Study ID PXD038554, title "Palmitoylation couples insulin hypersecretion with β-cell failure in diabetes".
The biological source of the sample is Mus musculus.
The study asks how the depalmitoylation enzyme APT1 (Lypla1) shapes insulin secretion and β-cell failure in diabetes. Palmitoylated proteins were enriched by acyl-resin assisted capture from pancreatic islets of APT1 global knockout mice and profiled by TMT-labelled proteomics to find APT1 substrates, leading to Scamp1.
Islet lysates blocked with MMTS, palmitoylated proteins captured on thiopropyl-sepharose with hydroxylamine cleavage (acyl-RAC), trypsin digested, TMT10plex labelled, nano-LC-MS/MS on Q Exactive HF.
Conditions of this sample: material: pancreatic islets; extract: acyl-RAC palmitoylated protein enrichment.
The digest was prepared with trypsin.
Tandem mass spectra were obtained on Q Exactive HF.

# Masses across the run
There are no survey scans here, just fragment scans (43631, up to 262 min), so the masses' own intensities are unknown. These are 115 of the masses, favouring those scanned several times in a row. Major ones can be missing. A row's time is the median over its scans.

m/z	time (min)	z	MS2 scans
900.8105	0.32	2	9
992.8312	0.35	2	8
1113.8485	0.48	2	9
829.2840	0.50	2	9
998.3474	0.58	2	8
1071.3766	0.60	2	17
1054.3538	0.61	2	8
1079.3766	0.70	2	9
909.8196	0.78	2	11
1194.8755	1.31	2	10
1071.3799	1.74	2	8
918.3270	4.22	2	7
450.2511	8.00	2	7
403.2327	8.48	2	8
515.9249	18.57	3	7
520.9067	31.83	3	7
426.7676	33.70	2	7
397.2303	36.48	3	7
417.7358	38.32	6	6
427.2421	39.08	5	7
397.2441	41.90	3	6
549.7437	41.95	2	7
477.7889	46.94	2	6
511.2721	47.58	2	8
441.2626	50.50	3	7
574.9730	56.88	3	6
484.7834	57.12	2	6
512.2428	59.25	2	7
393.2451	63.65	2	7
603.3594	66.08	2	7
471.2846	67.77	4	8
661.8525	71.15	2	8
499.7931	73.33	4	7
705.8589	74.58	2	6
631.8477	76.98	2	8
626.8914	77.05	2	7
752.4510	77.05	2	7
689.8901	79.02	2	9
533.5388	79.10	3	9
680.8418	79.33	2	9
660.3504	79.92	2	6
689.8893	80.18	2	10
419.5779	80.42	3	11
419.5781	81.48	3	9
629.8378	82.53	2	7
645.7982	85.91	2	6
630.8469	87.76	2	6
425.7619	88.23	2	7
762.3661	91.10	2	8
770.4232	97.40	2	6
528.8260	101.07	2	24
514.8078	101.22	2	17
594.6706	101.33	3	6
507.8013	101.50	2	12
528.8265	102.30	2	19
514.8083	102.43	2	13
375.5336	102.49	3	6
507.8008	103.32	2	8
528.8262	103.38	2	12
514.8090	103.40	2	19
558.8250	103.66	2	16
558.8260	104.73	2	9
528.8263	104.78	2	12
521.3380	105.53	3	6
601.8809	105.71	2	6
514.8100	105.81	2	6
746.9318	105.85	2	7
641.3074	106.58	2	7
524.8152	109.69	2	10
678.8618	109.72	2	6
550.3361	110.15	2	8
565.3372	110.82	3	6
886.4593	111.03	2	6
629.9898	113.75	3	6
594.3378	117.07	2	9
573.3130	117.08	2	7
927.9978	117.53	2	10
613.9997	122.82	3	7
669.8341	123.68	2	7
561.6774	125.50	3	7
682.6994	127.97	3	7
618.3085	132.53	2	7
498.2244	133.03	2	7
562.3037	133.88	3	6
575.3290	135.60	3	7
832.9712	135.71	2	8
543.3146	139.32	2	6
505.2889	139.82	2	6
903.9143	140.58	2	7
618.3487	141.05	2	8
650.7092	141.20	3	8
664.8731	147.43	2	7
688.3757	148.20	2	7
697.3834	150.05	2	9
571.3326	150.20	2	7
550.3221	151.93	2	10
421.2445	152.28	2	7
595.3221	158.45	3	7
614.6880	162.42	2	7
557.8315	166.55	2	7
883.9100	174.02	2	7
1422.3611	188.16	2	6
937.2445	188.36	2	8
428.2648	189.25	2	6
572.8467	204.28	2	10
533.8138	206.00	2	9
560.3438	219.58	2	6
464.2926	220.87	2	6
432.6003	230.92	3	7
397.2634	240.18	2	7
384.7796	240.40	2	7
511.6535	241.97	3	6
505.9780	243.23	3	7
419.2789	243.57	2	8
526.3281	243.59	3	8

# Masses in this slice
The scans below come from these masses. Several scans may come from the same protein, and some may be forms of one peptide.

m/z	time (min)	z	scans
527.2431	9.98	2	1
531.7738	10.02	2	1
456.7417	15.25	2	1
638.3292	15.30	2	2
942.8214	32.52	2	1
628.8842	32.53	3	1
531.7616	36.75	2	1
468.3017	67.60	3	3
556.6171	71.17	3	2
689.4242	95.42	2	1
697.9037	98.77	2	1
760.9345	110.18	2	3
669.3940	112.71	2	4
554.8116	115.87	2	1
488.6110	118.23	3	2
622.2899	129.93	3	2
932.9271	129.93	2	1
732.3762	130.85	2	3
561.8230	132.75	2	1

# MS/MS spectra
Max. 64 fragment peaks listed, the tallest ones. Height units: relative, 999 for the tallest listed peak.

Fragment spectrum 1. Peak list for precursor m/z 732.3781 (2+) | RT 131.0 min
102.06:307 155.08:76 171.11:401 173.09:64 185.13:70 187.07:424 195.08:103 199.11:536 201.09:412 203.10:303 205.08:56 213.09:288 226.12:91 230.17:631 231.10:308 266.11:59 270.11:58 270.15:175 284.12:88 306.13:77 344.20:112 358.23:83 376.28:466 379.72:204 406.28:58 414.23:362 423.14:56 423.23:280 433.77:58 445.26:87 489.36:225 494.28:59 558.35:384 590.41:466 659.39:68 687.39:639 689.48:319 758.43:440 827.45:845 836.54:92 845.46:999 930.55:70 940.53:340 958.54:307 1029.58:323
Candidate peptides:
  [+229.1629]-QSLEASLAETEG	near certain
Ions assigned: 845.46 is b6, 827.45 is b6-H2O, 687.39 is b4, 230.17 is intact tag, 758.43 is b5, 187.07 is y2-H2O, 201.09 is int(EA), 558.35 is b3, 940.53 is b7-H2O, 1029.58 is b8, 231.10 is int(ET), 102.06 is imm(E), 958.54 is b7, 203.10 is int(ET-CO), 213.09 is int(ET-H2O), 445.26 is b2, 358.23 is b1, 306.13 is y3, 930.55 is a7, 185.13 is int(LA), 659.39 is a4, 173.09 is int(EA-CO), 205.08 is y2

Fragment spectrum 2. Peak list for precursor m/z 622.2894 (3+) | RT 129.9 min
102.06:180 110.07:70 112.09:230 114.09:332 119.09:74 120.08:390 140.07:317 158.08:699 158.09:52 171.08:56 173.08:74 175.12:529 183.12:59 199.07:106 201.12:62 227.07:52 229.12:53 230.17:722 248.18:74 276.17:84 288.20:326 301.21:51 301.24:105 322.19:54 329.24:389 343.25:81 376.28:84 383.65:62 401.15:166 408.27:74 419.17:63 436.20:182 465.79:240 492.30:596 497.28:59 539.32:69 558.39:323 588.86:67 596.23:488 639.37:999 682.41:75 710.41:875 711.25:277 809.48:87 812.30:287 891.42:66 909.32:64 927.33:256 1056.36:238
Candidate peptides:
  [+229.1629]-VYFAVEDTDC[+57.0215]C[+57.0215]TR	near certain
Source protein: Phospholipid scramblase 1 (Plscr1, Q9JJ00)
Ions assigned: 639.37 is b3, 710.41 is b4, 230.17 is intact tag, 492.30 is b2, 175.12 is y1, 596.23 is y4, 120.08 is imm(F), 329.24 is b1, 812.30 is y6, 711.25 is y5, 927.33 is y7, 1056.36 is y8, 112.09 is imm(R-NH3), 436.20 is y3, 102.06 is imm(E), 301.24 is a1, 809.48 is b5, 276.17 is y2, 682.41 is a4, 909.32 is y7-H2O, 419.17 is y3-NH3, 201.12 is int(VE-CO), 229.12 is int(VE), 158.09 is y1-NH3

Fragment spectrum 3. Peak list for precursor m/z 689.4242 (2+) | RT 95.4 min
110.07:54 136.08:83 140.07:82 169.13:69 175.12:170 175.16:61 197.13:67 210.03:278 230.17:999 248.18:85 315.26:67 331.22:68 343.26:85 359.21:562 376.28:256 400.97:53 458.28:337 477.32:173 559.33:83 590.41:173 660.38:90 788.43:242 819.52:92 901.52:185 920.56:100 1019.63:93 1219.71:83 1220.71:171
Candidate peptides:
  [+229.1629]-EVTTQLTK[+229.1629]	near certain
Source protein: Protein tweety homolog 2 (Ttyh2, Q3TH73)
Ions assigned: 230.17 is intact tag, 359.21 is b1, 458.28 is b2, 376.28 is y1, 788.43 is b5, 901.52 is b6, 477.32 is y2, 590.41 is y3, 920.56 is y6, 1019.63 is y7, 819.52 is y5, 660.38 is b4, 559.33 is b3, 331.22 is a1

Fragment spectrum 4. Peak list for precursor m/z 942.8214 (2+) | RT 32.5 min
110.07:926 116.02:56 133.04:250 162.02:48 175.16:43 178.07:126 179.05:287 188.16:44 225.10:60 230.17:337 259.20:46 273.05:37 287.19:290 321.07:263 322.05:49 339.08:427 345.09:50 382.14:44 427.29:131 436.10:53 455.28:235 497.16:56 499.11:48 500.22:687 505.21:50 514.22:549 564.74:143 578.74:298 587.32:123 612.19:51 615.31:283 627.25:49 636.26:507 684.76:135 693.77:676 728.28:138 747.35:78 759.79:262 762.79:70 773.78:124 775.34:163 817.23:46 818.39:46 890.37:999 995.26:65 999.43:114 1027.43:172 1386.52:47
Candidate peptides:
  [+229.1629]-GPAC[+57.0215]C[+57.0215]DHEDDC[+57.0215]C[+57.0215]C[+57.0215]	near certain
Ions assigned: 890.37 is b6, 110.07 is imm(H), 693.77 is b10^2, 514.22 is b7^2, 636.26 is b9^2, 339.08 is y2, 230.17 is intact tag, 578.74 is b8^2, 287.19 is b1, 179.05 is y1, 615.31 is b4, 321.07 is y2-H2O, 133.04 is imm(C(cam)), 455.28 is b3, 1027.43 is b7, 775.34 is b5, 684.76 is b10-H2O^2, 427.29 is a3, 773.78 is b11^2, 587.32 is a4, 999.43 is a7, 747.35 is a5, 497.16 is int(DHED), 436.10 is int(C[+57.0215]C[+57.0215]D), 505.21 is b7-H2O^2, 627.25 is b9-H2O^2, 499.11 is y3, 1386.52 is b10, 259.20 is a1, 382.14 is int(DHE)

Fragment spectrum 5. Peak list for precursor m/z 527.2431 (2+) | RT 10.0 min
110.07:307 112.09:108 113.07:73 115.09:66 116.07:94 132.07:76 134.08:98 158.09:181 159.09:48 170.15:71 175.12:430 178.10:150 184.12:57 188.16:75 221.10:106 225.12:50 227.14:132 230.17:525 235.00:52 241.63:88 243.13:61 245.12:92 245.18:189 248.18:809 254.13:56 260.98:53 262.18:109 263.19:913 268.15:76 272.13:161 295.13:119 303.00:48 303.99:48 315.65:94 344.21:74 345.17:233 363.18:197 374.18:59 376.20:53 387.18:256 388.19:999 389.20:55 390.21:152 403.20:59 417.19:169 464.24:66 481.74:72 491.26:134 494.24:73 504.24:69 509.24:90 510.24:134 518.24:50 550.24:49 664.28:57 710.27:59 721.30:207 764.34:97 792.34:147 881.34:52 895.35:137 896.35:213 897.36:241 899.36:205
Candidate peptides:
  [+229.1629]-NC[+57.0215]C[+57.0215]GASR	near certain
Source protein: Phospholipid scramblase 1 (Plscr1, Q9JJ00)
Ions assigned: 230.17 is intact tag, 175.12 is y1, 721.30 is b4, 158.09 is y1-NH3, 390.21 is y4, 792.34 is b5, 112.09 is imm(R-NH3), 764.34 is a5, 245.12 is y2-NH3, 344.21 is b1, 504.24 is b2, 710.27 is y6, 664.28 is b3, 518.24 is parent-H2O^2, 550.24 is y5

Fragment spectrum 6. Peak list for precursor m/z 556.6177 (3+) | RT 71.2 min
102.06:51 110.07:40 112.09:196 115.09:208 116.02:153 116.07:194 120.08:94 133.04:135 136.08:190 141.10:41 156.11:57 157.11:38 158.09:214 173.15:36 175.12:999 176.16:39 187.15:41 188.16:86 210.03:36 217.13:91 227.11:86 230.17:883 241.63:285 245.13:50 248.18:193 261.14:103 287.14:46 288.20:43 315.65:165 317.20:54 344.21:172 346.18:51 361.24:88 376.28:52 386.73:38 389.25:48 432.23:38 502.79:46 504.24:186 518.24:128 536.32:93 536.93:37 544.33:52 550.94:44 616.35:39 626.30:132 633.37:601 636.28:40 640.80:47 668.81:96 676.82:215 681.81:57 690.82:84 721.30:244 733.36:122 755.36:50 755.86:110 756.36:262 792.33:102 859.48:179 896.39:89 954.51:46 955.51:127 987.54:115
Against scan 5, the neutral mass is about 614.36 Da heavier. The peaks in common include scan 5's b1, b2, b4, b5 and y1.
Candidate peptides:
  [+229.1629]-NC[+57.0215]C[+57.0215]GASRPFTLR	near certain
Source protein: Phospholipid scramblase 1 (Plscr1, Q9JJ00)
Ions assigned: 175.12 is y1, 230.17 is intact tag, 633.37 is y5, 721.30 is b4, 158.09 is y1-NH3, 112.09 is imm(R-NH3), 504.24 is b2, 859.48 is y7-NH3, 344.21 is b1, 133.04 is imm(C(cam)), 518.24 is b7^2, 987.54 is y9-NH3, 792.33 is b5, 120.08 is imm(F), 536.32 is y4, 217.13 is int(PF-CO), 690.82 is b10^2, 681.81 is b10-H2O^2, 346.18 is int(PFT), 245.13 is int(PF), 389.25 is y3, 502.79 is y9^2, 550.94 is parent-NH3^3, 288.20 is y2, 636.28 is a3, 616.35 is y5-NH3, 157.11 is y1-H2O, 386.73 is y6-NH3^2

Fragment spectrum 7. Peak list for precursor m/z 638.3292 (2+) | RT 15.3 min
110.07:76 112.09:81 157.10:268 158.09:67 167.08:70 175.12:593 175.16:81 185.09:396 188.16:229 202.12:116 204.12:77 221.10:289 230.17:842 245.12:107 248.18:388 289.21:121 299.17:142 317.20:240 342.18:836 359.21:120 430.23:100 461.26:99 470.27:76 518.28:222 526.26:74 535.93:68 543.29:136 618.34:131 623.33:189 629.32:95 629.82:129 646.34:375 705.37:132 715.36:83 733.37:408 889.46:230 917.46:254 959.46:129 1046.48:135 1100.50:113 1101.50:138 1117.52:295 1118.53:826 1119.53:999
Candidate peptides:
  [+229.1629]-SGSGQSPSPSR	near certain
Ions assigned: 230.17 is intact tag, 342.18 is y3-NH3, 175.12 is y1, 733.37 is b6, 646.34 is b5, 917.46 is b8, 317.20 is b1, 889.46 is a8, 518.28 is b4, 543.29 is y5, 618.34 is a5, 959.46 is y10, 629.82 is parent-H2O^2 13C, 289.21 is a1, 359.21 is y3, 245.12 is y2-NH3, 461.26 is b3, 629.32 is parent-H2O^2, 715.36 is b6-H2O, 112.09 is imm(R-NH3), 526.26 is y5-NH3, 158.09 is y1-NH3

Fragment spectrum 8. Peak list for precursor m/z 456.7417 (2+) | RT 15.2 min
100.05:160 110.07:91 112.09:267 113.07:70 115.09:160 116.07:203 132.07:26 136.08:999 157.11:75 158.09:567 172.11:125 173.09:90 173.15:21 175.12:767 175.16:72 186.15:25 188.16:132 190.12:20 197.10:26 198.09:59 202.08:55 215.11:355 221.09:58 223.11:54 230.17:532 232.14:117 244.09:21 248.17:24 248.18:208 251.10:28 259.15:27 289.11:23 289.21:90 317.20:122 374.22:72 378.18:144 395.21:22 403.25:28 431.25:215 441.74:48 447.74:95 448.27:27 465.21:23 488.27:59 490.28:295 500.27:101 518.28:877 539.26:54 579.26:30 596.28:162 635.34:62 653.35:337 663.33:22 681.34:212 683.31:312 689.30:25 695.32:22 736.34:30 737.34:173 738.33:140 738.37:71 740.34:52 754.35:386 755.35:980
Candidate peptides:
  [+229.1629]-SGGSYGR	near certain
Ions assigned: 136.08 is imm(Y), 518.28 is b4, 175.12 is y1, 158.09 is y1-NH3, 230.17 is intact tag, 215.11 is y2-NH3, 653.35 is a5, 490.28 is a4, 112.09 is imm(R-NH3), 431.25 is b3, 681.34 is b5, 596.28 is y6, 378.18 is y3-NH3, 317.20 is b1, 232.14 is y2, 500.27 is b4-H2O, 447.74 is parent-H2O^2, 289.21 is a1, 157.11 is y1-H2O, 374.22 is b2, 738.37 is b6, 221.09 is int(YG), 202.08 is int(GGS), 223.11 is int(SY-CO), 539.26 is y5, 579.26 is y6-NH3, 403.25 is a3, 251.10 is int(SY), 465.21 is y4-NH3, 395.21 is y3, 663.33 is b5-H2O

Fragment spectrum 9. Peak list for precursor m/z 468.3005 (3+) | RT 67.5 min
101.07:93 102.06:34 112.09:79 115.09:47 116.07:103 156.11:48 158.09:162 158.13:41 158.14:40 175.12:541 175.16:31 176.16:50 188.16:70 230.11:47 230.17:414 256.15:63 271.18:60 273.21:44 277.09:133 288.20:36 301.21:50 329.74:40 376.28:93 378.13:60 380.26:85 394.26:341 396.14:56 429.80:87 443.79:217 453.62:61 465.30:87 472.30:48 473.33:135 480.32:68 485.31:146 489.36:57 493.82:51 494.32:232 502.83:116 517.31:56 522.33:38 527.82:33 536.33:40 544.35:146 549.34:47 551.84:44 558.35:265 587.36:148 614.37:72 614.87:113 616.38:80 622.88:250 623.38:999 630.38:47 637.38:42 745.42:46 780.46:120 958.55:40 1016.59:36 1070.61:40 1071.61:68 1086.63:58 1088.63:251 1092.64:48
Candidate peptides:
  [+229.1629]-AK[+229.1629]EVTQLR	near certain
Ions assigned: 175.12 is y1, 230.17 is intact tag, 394.26 is b3^2, 558.35 is b6^2, 494.32 is b5^2, 443.79 is b4^2, 158.09 is y1-NH3, 485.31 is b5-H2O^2, 101.07 is imm(Q), 616.38 is y5, 112.09 is imm(R-NH3), 271.18 is y2-NH3, 517.31 is y4, 301.21 is b1, 549.34 is b6-H2O^2, 745.42 is y6, 551.84 is y7^2, 273.21 is a1, 329.74 is b2^2, 288.20 is y2, 102.06 is imm(E)

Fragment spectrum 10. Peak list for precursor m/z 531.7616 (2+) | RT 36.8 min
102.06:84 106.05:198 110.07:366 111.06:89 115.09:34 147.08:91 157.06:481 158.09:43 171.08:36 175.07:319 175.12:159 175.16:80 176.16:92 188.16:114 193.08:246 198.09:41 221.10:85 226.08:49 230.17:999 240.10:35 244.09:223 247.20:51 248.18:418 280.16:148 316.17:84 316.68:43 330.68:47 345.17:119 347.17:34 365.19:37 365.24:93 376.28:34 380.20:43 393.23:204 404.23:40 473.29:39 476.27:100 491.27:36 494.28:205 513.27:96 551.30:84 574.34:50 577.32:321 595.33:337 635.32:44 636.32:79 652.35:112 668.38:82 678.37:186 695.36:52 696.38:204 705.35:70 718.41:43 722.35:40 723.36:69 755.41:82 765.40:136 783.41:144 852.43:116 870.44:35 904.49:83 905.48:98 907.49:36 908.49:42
Candidate peptides:
  [+229.1629]-YTTTSSSS	near certain
Ions assigned: 230.17 is intact tag, 595.33 is b3, 577.32 is b3-H2O, 175.07 is y2-H2O, 193.08 is y2, 494.28 is b2, 696.38 is b4, 393.23 is b1, 106.05 is y1, 678.37 is b4-H2O, 783.41 is b5, 765.40 is b5-H2O, 852.43 is b6-H2O, 476.27 is b2-H2O, 365.24 is a1, 668.38 is a4, 755.41 is a5, 870.44 is b6

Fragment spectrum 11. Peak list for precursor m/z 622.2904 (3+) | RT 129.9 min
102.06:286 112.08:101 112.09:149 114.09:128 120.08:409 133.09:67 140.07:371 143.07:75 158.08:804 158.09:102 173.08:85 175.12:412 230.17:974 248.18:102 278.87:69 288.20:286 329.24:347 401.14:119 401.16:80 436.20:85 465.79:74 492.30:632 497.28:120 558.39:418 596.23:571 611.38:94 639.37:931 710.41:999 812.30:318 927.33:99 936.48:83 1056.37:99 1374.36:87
Same precursor as scan 2 and at about the same time. Shared peaks include that scan's b3, b4, y1, y3, y4, y6, y7 and y8.
Candidate peptides:
  [+229.1629]-VYFAVEDTDC[+57.0215]C[+57.0215]TR	near certain
Source protein: Phospholipid scramblase 1 (Plscr1, Q9JJ00)
Ions assigned: 710.41 is b4, 230.17 is intact tag, 639.37 is b3, 492.30 is b2, 596.23 is y4, 175.12 is y1, 120.08 is imm(F), 329.24 is b1, 812.30 is y6, 102.06 is imm(E), 112.09 is imm(R-NH3), 158.09 is y1-NH3, 927.33 is y7, 1056.37 is y8, 611.38 is a3, 436.20 is y3

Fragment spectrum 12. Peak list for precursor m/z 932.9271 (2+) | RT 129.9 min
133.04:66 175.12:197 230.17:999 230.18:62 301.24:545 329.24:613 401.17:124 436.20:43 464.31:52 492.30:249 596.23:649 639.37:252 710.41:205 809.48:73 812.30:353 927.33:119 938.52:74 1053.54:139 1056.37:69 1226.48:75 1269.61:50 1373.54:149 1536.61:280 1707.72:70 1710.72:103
The same neutral mass as scan 2, at another charge and at about the same time. The peaks in common include scan 2's b4, b5, y1, y3, y4, y6, y7 and y8.
Candidate peptides:
  [+229.1629]-VYFAVEDTDC[+57.0215]C[+57.0215]TR	near certain
Source protein: Phospholipid scramblase 1 (Plscr1, Q9JJ00)
Ions assigned: 230.17 is intact tag, 596.23 is y4, 329.24 is b1, 301.24 is a1, 812.30 is y6, 1536.61 is y12, 639.37 is b3, 492.30 is b2, 710.41 is b4, 175.12 is y1, 1373.54 is y11, 1053.54 is b7, 927.33 is y7, 1226.48 is y10, 938.52 is b6, 809.48 is b5, 1056.37 is y8, 133.04 is imm(C(cam)), 464.31 is a2, 1269.61 is b9, 436.20 is y3

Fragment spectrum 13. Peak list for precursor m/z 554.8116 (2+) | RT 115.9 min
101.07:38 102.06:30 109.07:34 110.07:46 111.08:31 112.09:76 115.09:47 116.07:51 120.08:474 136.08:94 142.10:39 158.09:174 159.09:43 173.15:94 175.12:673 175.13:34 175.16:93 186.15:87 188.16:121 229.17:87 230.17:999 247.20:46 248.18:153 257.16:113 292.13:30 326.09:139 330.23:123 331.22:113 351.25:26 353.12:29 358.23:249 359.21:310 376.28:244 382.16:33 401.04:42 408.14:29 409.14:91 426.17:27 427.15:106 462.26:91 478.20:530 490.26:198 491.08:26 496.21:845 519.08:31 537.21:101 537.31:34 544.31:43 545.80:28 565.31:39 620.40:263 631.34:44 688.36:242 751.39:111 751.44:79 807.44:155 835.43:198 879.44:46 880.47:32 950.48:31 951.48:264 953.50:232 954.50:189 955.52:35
Candidate peptides:
  [+229.1629]-QWSGFVR	near certain
Source protein: Phospholipid scramblase 1 (Plscr1, Q9JJ00)
Ions assigned: 230.17 is intact tag, 175.12 is y1, 120.08 is imm(F), 358.23 is b1, 688.36 is b4, 835.43 is b5, 158.09 is y1-NH3, 807.44 is a5, 330.23 is a1, 257.16 is y2-NH3, 751.39 is y6, 112.09 is imm(R-NH3), 631.34 is b3, 544.31 is b2, 159.09 is imm(W), 565.31 is y5, 101.07 is imm(Q), 292.13 is int(SGF), 545.80 is parent-H2O^2

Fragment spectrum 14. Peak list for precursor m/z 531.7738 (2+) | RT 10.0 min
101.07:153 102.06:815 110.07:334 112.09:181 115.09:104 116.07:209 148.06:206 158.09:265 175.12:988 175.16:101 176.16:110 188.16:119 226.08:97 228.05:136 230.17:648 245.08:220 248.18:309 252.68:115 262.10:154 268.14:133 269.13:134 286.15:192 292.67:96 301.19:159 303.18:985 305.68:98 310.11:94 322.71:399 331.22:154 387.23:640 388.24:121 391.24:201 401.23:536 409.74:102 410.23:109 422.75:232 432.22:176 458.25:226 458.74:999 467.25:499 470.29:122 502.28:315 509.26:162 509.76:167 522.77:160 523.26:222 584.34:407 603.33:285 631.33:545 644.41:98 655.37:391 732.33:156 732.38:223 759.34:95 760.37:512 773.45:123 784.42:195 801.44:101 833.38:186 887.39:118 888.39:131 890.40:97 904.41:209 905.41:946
Candidate peptides:
  [+229.1629]-TGNEEQR	very likely
Source protein: Phospholipid scramblase 1 (Plscr1, Q9JJ00)
Ions assigned: 175.12 is y1, 303.18 is y2, 102.06 is imm(E), 230.17 is intact tag, 631.33 is b4, 760.37 is b5, 502.28 is b3, 603.33 is a4, 158.09 is y1-NH3, 523.26 is parent-NH3^2, 286.15 is y2-NH3, 112.09 is imm(R-NH3), 432.22 is y3, 522.77 is parent-H2O^2, 732.33 is y6, 331.22 is b1, 101.07 is imm(Q), 388.24 is b2

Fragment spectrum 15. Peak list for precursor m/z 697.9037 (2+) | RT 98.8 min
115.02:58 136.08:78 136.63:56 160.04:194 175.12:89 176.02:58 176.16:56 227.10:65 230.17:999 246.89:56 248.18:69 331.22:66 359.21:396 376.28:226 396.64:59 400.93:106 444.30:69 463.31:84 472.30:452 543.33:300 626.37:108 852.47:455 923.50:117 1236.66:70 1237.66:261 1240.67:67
Candidate peptides:
  [+229.1629]-ELAPEYSK[+229.1629]	near certain
Source protein: Protein disulfide-isomerase A2 (Pdia2, D3Z6P0)
Ions assigned: 230.17 is intact tag, 852.47 is y5, 472.30 is b2, 359.21 is b1, 543.33 is b3, 376.28 is y1, 923.50 is y6, 626.37 is y3, 463.31 is y2, 136.08 is imm(Y), 444.30 is a2, 331.22 is a1, 227.10 is int(PE)

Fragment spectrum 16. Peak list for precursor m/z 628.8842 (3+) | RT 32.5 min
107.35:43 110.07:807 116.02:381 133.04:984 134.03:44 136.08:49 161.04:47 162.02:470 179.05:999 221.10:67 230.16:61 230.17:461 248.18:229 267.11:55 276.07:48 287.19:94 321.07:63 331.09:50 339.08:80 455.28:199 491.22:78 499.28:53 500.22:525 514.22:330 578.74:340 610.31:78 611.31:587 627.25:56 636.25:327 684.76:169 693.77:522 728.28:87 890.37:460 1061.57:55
The same neutral mass as scan 4, at another charge and at about the same time. Shared peaks include scan 4's b3, b6, b7^2, b8^2, b9^2, b10^2, y1 and y2.
Candidate peptides:
  [+229.1629]-GPAC[+57.0215]C[+57.0215]DHEDDC[+57.0215]C[+57.0215]C[+57.0215]	near certain
Ions assigned: 179.05 is y1, 133.04 is imm(C(cam)), 110.07 is imm(H), 693.77 is b10^2, 230.17 is intact tag, 890.37 is b6, 578.74 is b8^2, 514.22 is b7^2, 636.25 is b9^2, 455.28 is b3, 684.76 is b10-H2O^2, 287.19 is b1, 339.08 is y2, 321.07 is y2-H2O, 627.25 is b9-H2O^2, 267.11 is int(HE), 276.07 is int(C[+57.0215]D), 161.04 is y1-H2O

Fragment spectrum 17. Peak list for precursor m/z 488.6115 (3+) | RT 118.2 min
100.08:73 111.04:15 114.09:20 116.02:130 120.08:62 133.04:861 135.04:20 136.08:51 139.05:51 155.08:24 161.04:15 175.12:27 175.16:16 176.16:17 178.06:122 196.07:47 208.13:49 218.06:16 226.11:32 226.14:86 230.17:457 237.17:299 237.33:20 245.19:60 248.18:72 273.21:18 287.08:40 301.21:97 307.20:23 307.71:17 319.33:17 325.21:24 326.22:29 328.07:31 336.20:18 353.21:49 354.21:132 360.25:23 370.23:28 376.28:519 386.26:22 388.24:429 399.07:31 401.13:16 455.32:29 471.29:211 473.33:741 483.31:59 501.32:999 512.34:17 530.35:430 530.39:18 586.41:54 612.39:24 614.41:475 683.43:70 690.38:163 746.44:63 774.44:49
Candidate peptides:
  [+229.1629]-ASLLC[+57.0215]C[+57.0215]GPK[+229.1629]	near certain
Source protein: Ribonuclease kappa (Rnasek, Q8K3C0)
Ions assigned: 501.32 is b3, 133.04 is imm(C(cam)), 473.33 is y2, 376.28 is y1, 614.41 is b4, 230.17 is intact tag, 530.35 is y3, 388.24 is b2, 237.17 is y2^2, 690.38 is y4, 301.21 is b1, 746.44 is a5, 483.31 is b3-H2O, 586.41 is a4, 774.44 is b5, 455.32 is y2-H2O, 370.23 is b2-H2O, 155.08 is int(GP), 360.25 is a2, 273.21 is a1, 512.34 is y3-H2O, 218.06 is int(C[+57.0215]G)

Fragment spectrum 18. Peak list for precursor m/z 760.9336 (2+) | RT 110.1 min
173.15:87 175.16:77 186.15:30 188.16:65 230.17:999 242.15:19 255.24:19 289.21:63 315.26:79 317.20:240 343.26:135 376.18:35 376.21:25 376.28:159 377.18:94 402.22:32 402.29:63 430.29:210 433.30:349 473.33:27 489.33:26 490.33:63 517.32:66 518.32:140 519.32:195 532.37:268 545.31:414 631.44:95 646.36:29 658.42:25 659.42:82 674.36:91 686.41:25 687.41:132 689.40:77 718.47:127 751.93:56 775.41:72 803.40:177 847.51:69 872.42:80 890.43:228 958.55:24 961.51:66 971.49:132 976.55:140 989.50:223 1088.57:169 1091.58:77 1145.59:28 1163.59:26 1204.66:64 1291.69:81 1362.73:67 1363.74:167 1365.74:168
Candidate peptides:
  [+229.1629]-SLDEESVVGK[+229.1629]	near certain
Source protein: Phospholipid scramblase 1 (Plscr1, Q9JJ00)
Ions assigned: 230.17 is intact tag, 545.31 is b3, 433.30 is y2, 532.37 is y3, 317.20 is b1, 890.43 is b6, 989.50 is b7, 430.29 is b2, 803.40 is b5, 1088.57 is b8, 376.28 is y1, 976.55 is y7, 971.49 is b7-H2O, 718.47 is y5, 631.44 is y4, 674.36 is b4, 872.42 is b6-H2O, 1091.58 is y8, 775.41 is a5, 847.51 is y6, 517.32 is a3, 961.51 is a7, 1204.66 is y9, 402.29 is a2, 289.21 is a1, 751.93 is parent-H2O^2, 646.36 is a4, 1145.59 is b9, 958.55 is y7-H2O

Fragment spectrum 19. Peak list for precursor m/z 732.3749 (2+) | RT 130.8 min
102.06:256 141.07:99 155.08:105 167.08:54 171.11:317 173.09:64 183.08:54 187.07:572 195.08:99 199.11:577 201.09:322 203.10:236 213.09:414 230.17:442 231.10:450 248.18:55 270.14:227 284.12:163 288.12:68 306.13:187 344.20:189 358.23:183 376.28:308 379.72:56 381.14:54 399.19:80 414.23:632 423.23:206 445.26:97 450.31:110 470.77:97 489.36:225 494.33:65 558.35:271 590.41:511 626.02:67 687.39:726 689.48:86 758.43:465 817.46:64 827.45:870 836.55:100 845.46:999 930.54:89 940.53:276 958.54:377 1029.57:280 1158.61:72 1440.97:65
Same precursor as scan 1 and at about the same time. Recurring here: that scan's b2, b3, b4, b5, b6, b7, b8 and y3.
Candidate peptides:
  [+229.1629]-QSLEASLAETEG	near certain
Ions assigned: 845.46 is b6, 827.45 is b6-H2O, 687.39 is b4, 187.07 is y2-H2O, 758.43 is b5, 231.10 is int(ET), 230.17 is intact tag, 213.09 is int(ET-H2O), 958.54 is b7, 201.09 is int(EA), 1029.57 is b8, 940.53 is b7-H2O, 558.35 is b3, 102.06 is imm(E), 203.10 is int(ET-CO), 306.13 is y3, 358.23 is b1, 445.26 is b2, 930.54 is a7, 1158.61 is b9, 288.12 is y3-H2O, 173.09 is int(EA-CO), 183.08 is int(EA-H2O)

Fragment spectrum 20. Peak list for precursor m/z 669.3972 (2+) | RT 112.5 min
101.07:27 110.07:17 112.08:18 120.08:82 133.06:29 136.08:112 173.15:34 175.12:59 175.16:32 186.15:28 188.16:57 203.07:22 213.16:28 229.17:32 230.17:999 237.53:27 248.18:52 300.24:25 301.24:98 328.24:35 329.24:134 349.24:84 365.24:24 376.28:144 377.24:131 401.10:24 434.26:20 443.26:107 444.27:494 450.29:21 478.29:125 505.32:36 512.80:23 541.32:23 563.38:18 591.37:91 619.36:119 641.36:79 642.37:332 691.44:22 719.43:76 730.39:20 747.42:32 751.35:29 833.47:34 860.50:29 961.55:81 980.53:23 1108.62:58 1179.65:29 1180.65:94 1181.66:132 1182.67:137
Candidate peptides:
  [+229.1629]-FTLQNEK[+229.1629]	near certain
Source protein: Phospholipid scramblase 1 (Plscr1, Q9JJ00)
Ions assigned: 230.17 is intact tag, 376.28 is y1, 377.24 is b1, 478.29 is b2, 619.36 is y3, 591.37 is b3, 349.24 is a1, 120.08 is imm(F), 961.55 is y6, 719.43 is b4, 505.32 is y2, 833.47 is b5, 747.42 is y4, 860.50 is y5, 101.07 is imm(Q), 691.44 is a4, 450.29 is a2, 730.39 is y4-NH3, 563.38 is a3

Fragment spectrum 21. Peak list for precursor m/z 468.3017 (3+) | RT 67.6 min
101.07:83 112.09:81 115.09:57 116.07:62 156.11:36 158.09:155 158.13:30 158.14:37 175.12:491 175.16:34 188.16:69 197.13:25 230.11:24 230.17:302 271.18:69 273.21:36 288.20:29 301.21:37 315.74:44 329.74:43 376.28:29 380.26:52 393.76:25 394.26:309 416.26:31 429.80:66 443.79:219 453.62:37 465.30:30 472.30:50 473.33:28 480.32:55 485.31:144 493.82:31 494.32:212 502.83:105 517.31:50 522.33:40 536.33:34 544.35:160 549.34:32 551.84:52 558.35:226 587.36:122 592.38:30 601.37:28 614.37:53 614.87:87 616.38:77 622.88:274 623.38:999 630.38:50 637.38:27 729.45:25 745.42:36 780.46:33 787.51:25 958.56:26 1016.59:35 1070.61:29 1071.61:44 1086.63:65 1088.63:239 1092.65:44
The same precursor as scan 9 and at about the same time. Shared peaks include scan 9's b5^2, b6^2, y1, y2, y4, y5, y6 and y7^2.
Candidate peptides:
  [+229.1629]-AK[+229.1629]EVTQLR	near certain
Ions assigned: 175.12 is y1, 394.26 is b3^2, 230.17 is intact tag, 558.35 is b6^2, 443.79 is b4^2, 494.32 is b5^2, 158.09 is y1-NH3, 485.31 is b5-H2O^2, 101.07 is imm(Q), 112.09 is imm(R-NH3), 616.38 is y5, 271.18 is y2-NH3, 551.84 is y7^2, 517.31 is y4, 329.74 is b2^2, 301.21 is b1, 745.42 is y6, 273.21 is a1, 549.34 is b6-H2O^2, 416.26 is y3, 288.20 is y2, 787.51 is b3

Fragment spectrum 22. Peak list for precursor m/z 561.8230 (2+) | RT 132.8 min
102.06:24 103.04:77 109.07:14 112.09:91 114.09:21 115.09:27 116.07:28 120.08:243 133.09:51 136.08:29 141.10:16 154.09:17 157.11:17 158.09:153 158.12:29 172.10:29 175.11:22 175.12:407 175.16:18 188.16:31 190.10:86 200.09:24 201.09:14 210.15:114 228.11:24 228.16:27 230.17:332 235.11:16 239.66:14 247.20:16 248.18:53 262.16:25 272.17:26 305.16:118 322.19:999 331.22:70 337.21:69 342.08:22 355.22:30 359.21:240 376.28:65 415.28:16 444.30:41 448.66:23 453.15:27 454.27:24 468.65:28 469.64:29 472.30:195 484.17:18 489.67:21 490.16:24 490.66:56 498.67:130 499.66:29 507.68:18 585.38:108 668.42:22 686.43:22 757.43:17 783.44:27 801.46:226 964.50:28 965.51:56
Candidate peptides:
  [+229.1629]-ELLTDFR	very likely
Source protein: Protein disulfide-isomerase A2 (Pdia2, D3Z6P0)
Ions assigned: 322.19 is y2, 175.12 is y1, 230.17 is intact tag, 120.08 is imm(F), 359.21 is b1, 801.46 is b5, 472.30 is b2, 158.09 is y1-NH3, 305.16 is y2-NH3, 585.38 is b3, 112.09 is imm(R-NH3), 331.22 is a1, 444.30 is a2, 783.44 is b5-H2O, 102.06 is imm(E), 668.42 is b4-H2O, 686.43 is b4, 157.11 is y1-H2O

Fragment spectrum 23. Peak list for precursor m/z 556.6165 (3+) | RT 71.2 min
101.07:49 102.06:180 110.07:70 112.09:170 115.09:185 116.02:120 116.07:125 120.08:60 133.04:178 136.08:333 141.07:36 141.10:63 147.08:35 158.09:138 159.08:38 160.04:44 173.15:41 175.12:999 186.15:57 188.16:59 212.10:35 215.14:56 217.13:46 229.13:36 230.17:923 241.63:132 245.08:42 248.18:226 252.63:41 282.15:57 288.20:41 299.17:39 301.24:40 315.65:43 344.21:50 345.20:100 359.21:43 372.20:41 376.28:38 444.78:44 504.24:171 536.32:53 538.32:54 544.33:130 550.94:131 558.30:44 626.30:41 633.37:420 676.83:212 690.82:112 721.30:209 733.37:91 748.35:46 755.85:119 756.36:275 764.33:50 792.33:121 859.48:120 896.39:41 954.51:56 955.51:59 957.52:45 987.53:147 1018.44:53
The same precursor as scan 6 and at about the same time. Shared peaks include that scan's b2, b4, b5, b10^2, y1, y2, y4 and y5.
Candidate peptides:
  [+229.1629]-NC[+57.0215]C[+57.0215]GASRPFTLR	near certain
Source protein: Phospholipid scramblase 1 (Plscr1, Q9JJ00)
Ions assigned: 175.12 is y1, 230.17 is intact tag, 633.37 is y5, 721.30 is b4, 133.04 is imm(C(cam)), 504.24 is b2, 112.09 is imm(R-NH3), 987.53 is y9-NH3, 158.09 is y1-NH3, 550.94 is parent-NH3^3, 792.33 is b5, 859.48 is y7-NH3, 690.82 is b10^2, 120.08 is imm(F), 1018.44 is b7-NH3, 536.32 is y4, 344.21 is b1, 764.33 is a5, 288.20 is y2, 372.20 is int(GASR)

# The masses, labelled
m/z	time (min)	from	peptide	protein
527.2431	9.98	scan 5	[+229.1629]-NC[+57.0215]C[+57.0215]GASR	Plscr1
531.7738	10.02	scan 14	[+229.1629]-TGNEEQR	Plscr1
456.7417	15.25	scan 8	[+229.1629]-SGGSYGR	-
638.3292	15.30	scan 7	[+229.1629]-SGSGQSPSPSR	-
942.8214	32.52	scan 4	[+229.1629]-GPAC[+57.0215]C[+57.0215]DHEDDC[+57.0215]C[+57.0215]C[+57.0215]	-
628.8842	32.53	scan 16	[+229.1629]-GPAC[+57.0215]C[+57.0215]DHEDDC[+57.0215]C[+57.0215]C[+57.0215]	-
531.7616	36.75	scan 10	[+229.1629]-YTTTSSSS	-
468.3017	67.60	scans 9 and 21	[+229.1629]-AK[+229.1629]EVTQLR	-
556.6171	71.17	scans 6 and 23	[+229.1629]-NC[+57.0215]C[+57.0215]GASRPFTLR	Plscr1
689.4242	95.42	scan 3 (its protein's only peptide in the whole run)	[+229.1629]-EVTTQLTK[+229.1629]	Ttyh2 (rests on one peptide)
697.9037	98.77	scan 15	[+229.1629]-ELAPEYSK[+229.1629]	Pdia2
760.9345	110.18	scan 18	[+229.1629]-SLDEESVVGK[+229.1629]	Plscr1
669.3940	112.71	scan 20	[+229.1629]-FTLQNEK[+229.1629]	Plscr1
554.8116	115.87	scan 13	[+229.1629]-QWSGFVR	Plscr1
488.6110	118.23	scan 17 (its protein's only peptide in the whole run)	[+229.1629]-ASLLC[+57.0215]C[+57.0215]GPK[+229.1629]	Rnasek (rests on one peptide)
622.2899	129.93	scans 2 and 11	[+229.1629]-VYFAVEDTDC[+57.0215]C[+57.0215]TR	Plscr1
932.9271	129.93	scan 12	[+229.1629]-VYFAVEDTDC[+57.0215]C[+57.0215]TR	Plscr1
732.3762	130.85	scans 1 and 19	[+229.1629]-QSLEASLAETEG	-
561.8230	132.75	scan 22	[+229.1629]-ELLTDFR	Pdia2

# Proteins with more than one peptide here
- Scans 2, 5, 6, 11, 12, 13, 14, 18, 20 and 23: 7 peptides of Phospholipid scramblase 1 (Plscr1, Q9JJ00). These scans cover residues 148-172, 226-232, 258-267, 271-277 and 317-323 of its 328 residues.
- Scans 15 and 22: 2 peptides of Protein disulfide-isomerase A2 (Pdia2, D3Z6P0). These scans cover residues 79-86 and 295-301 of its 527 residues.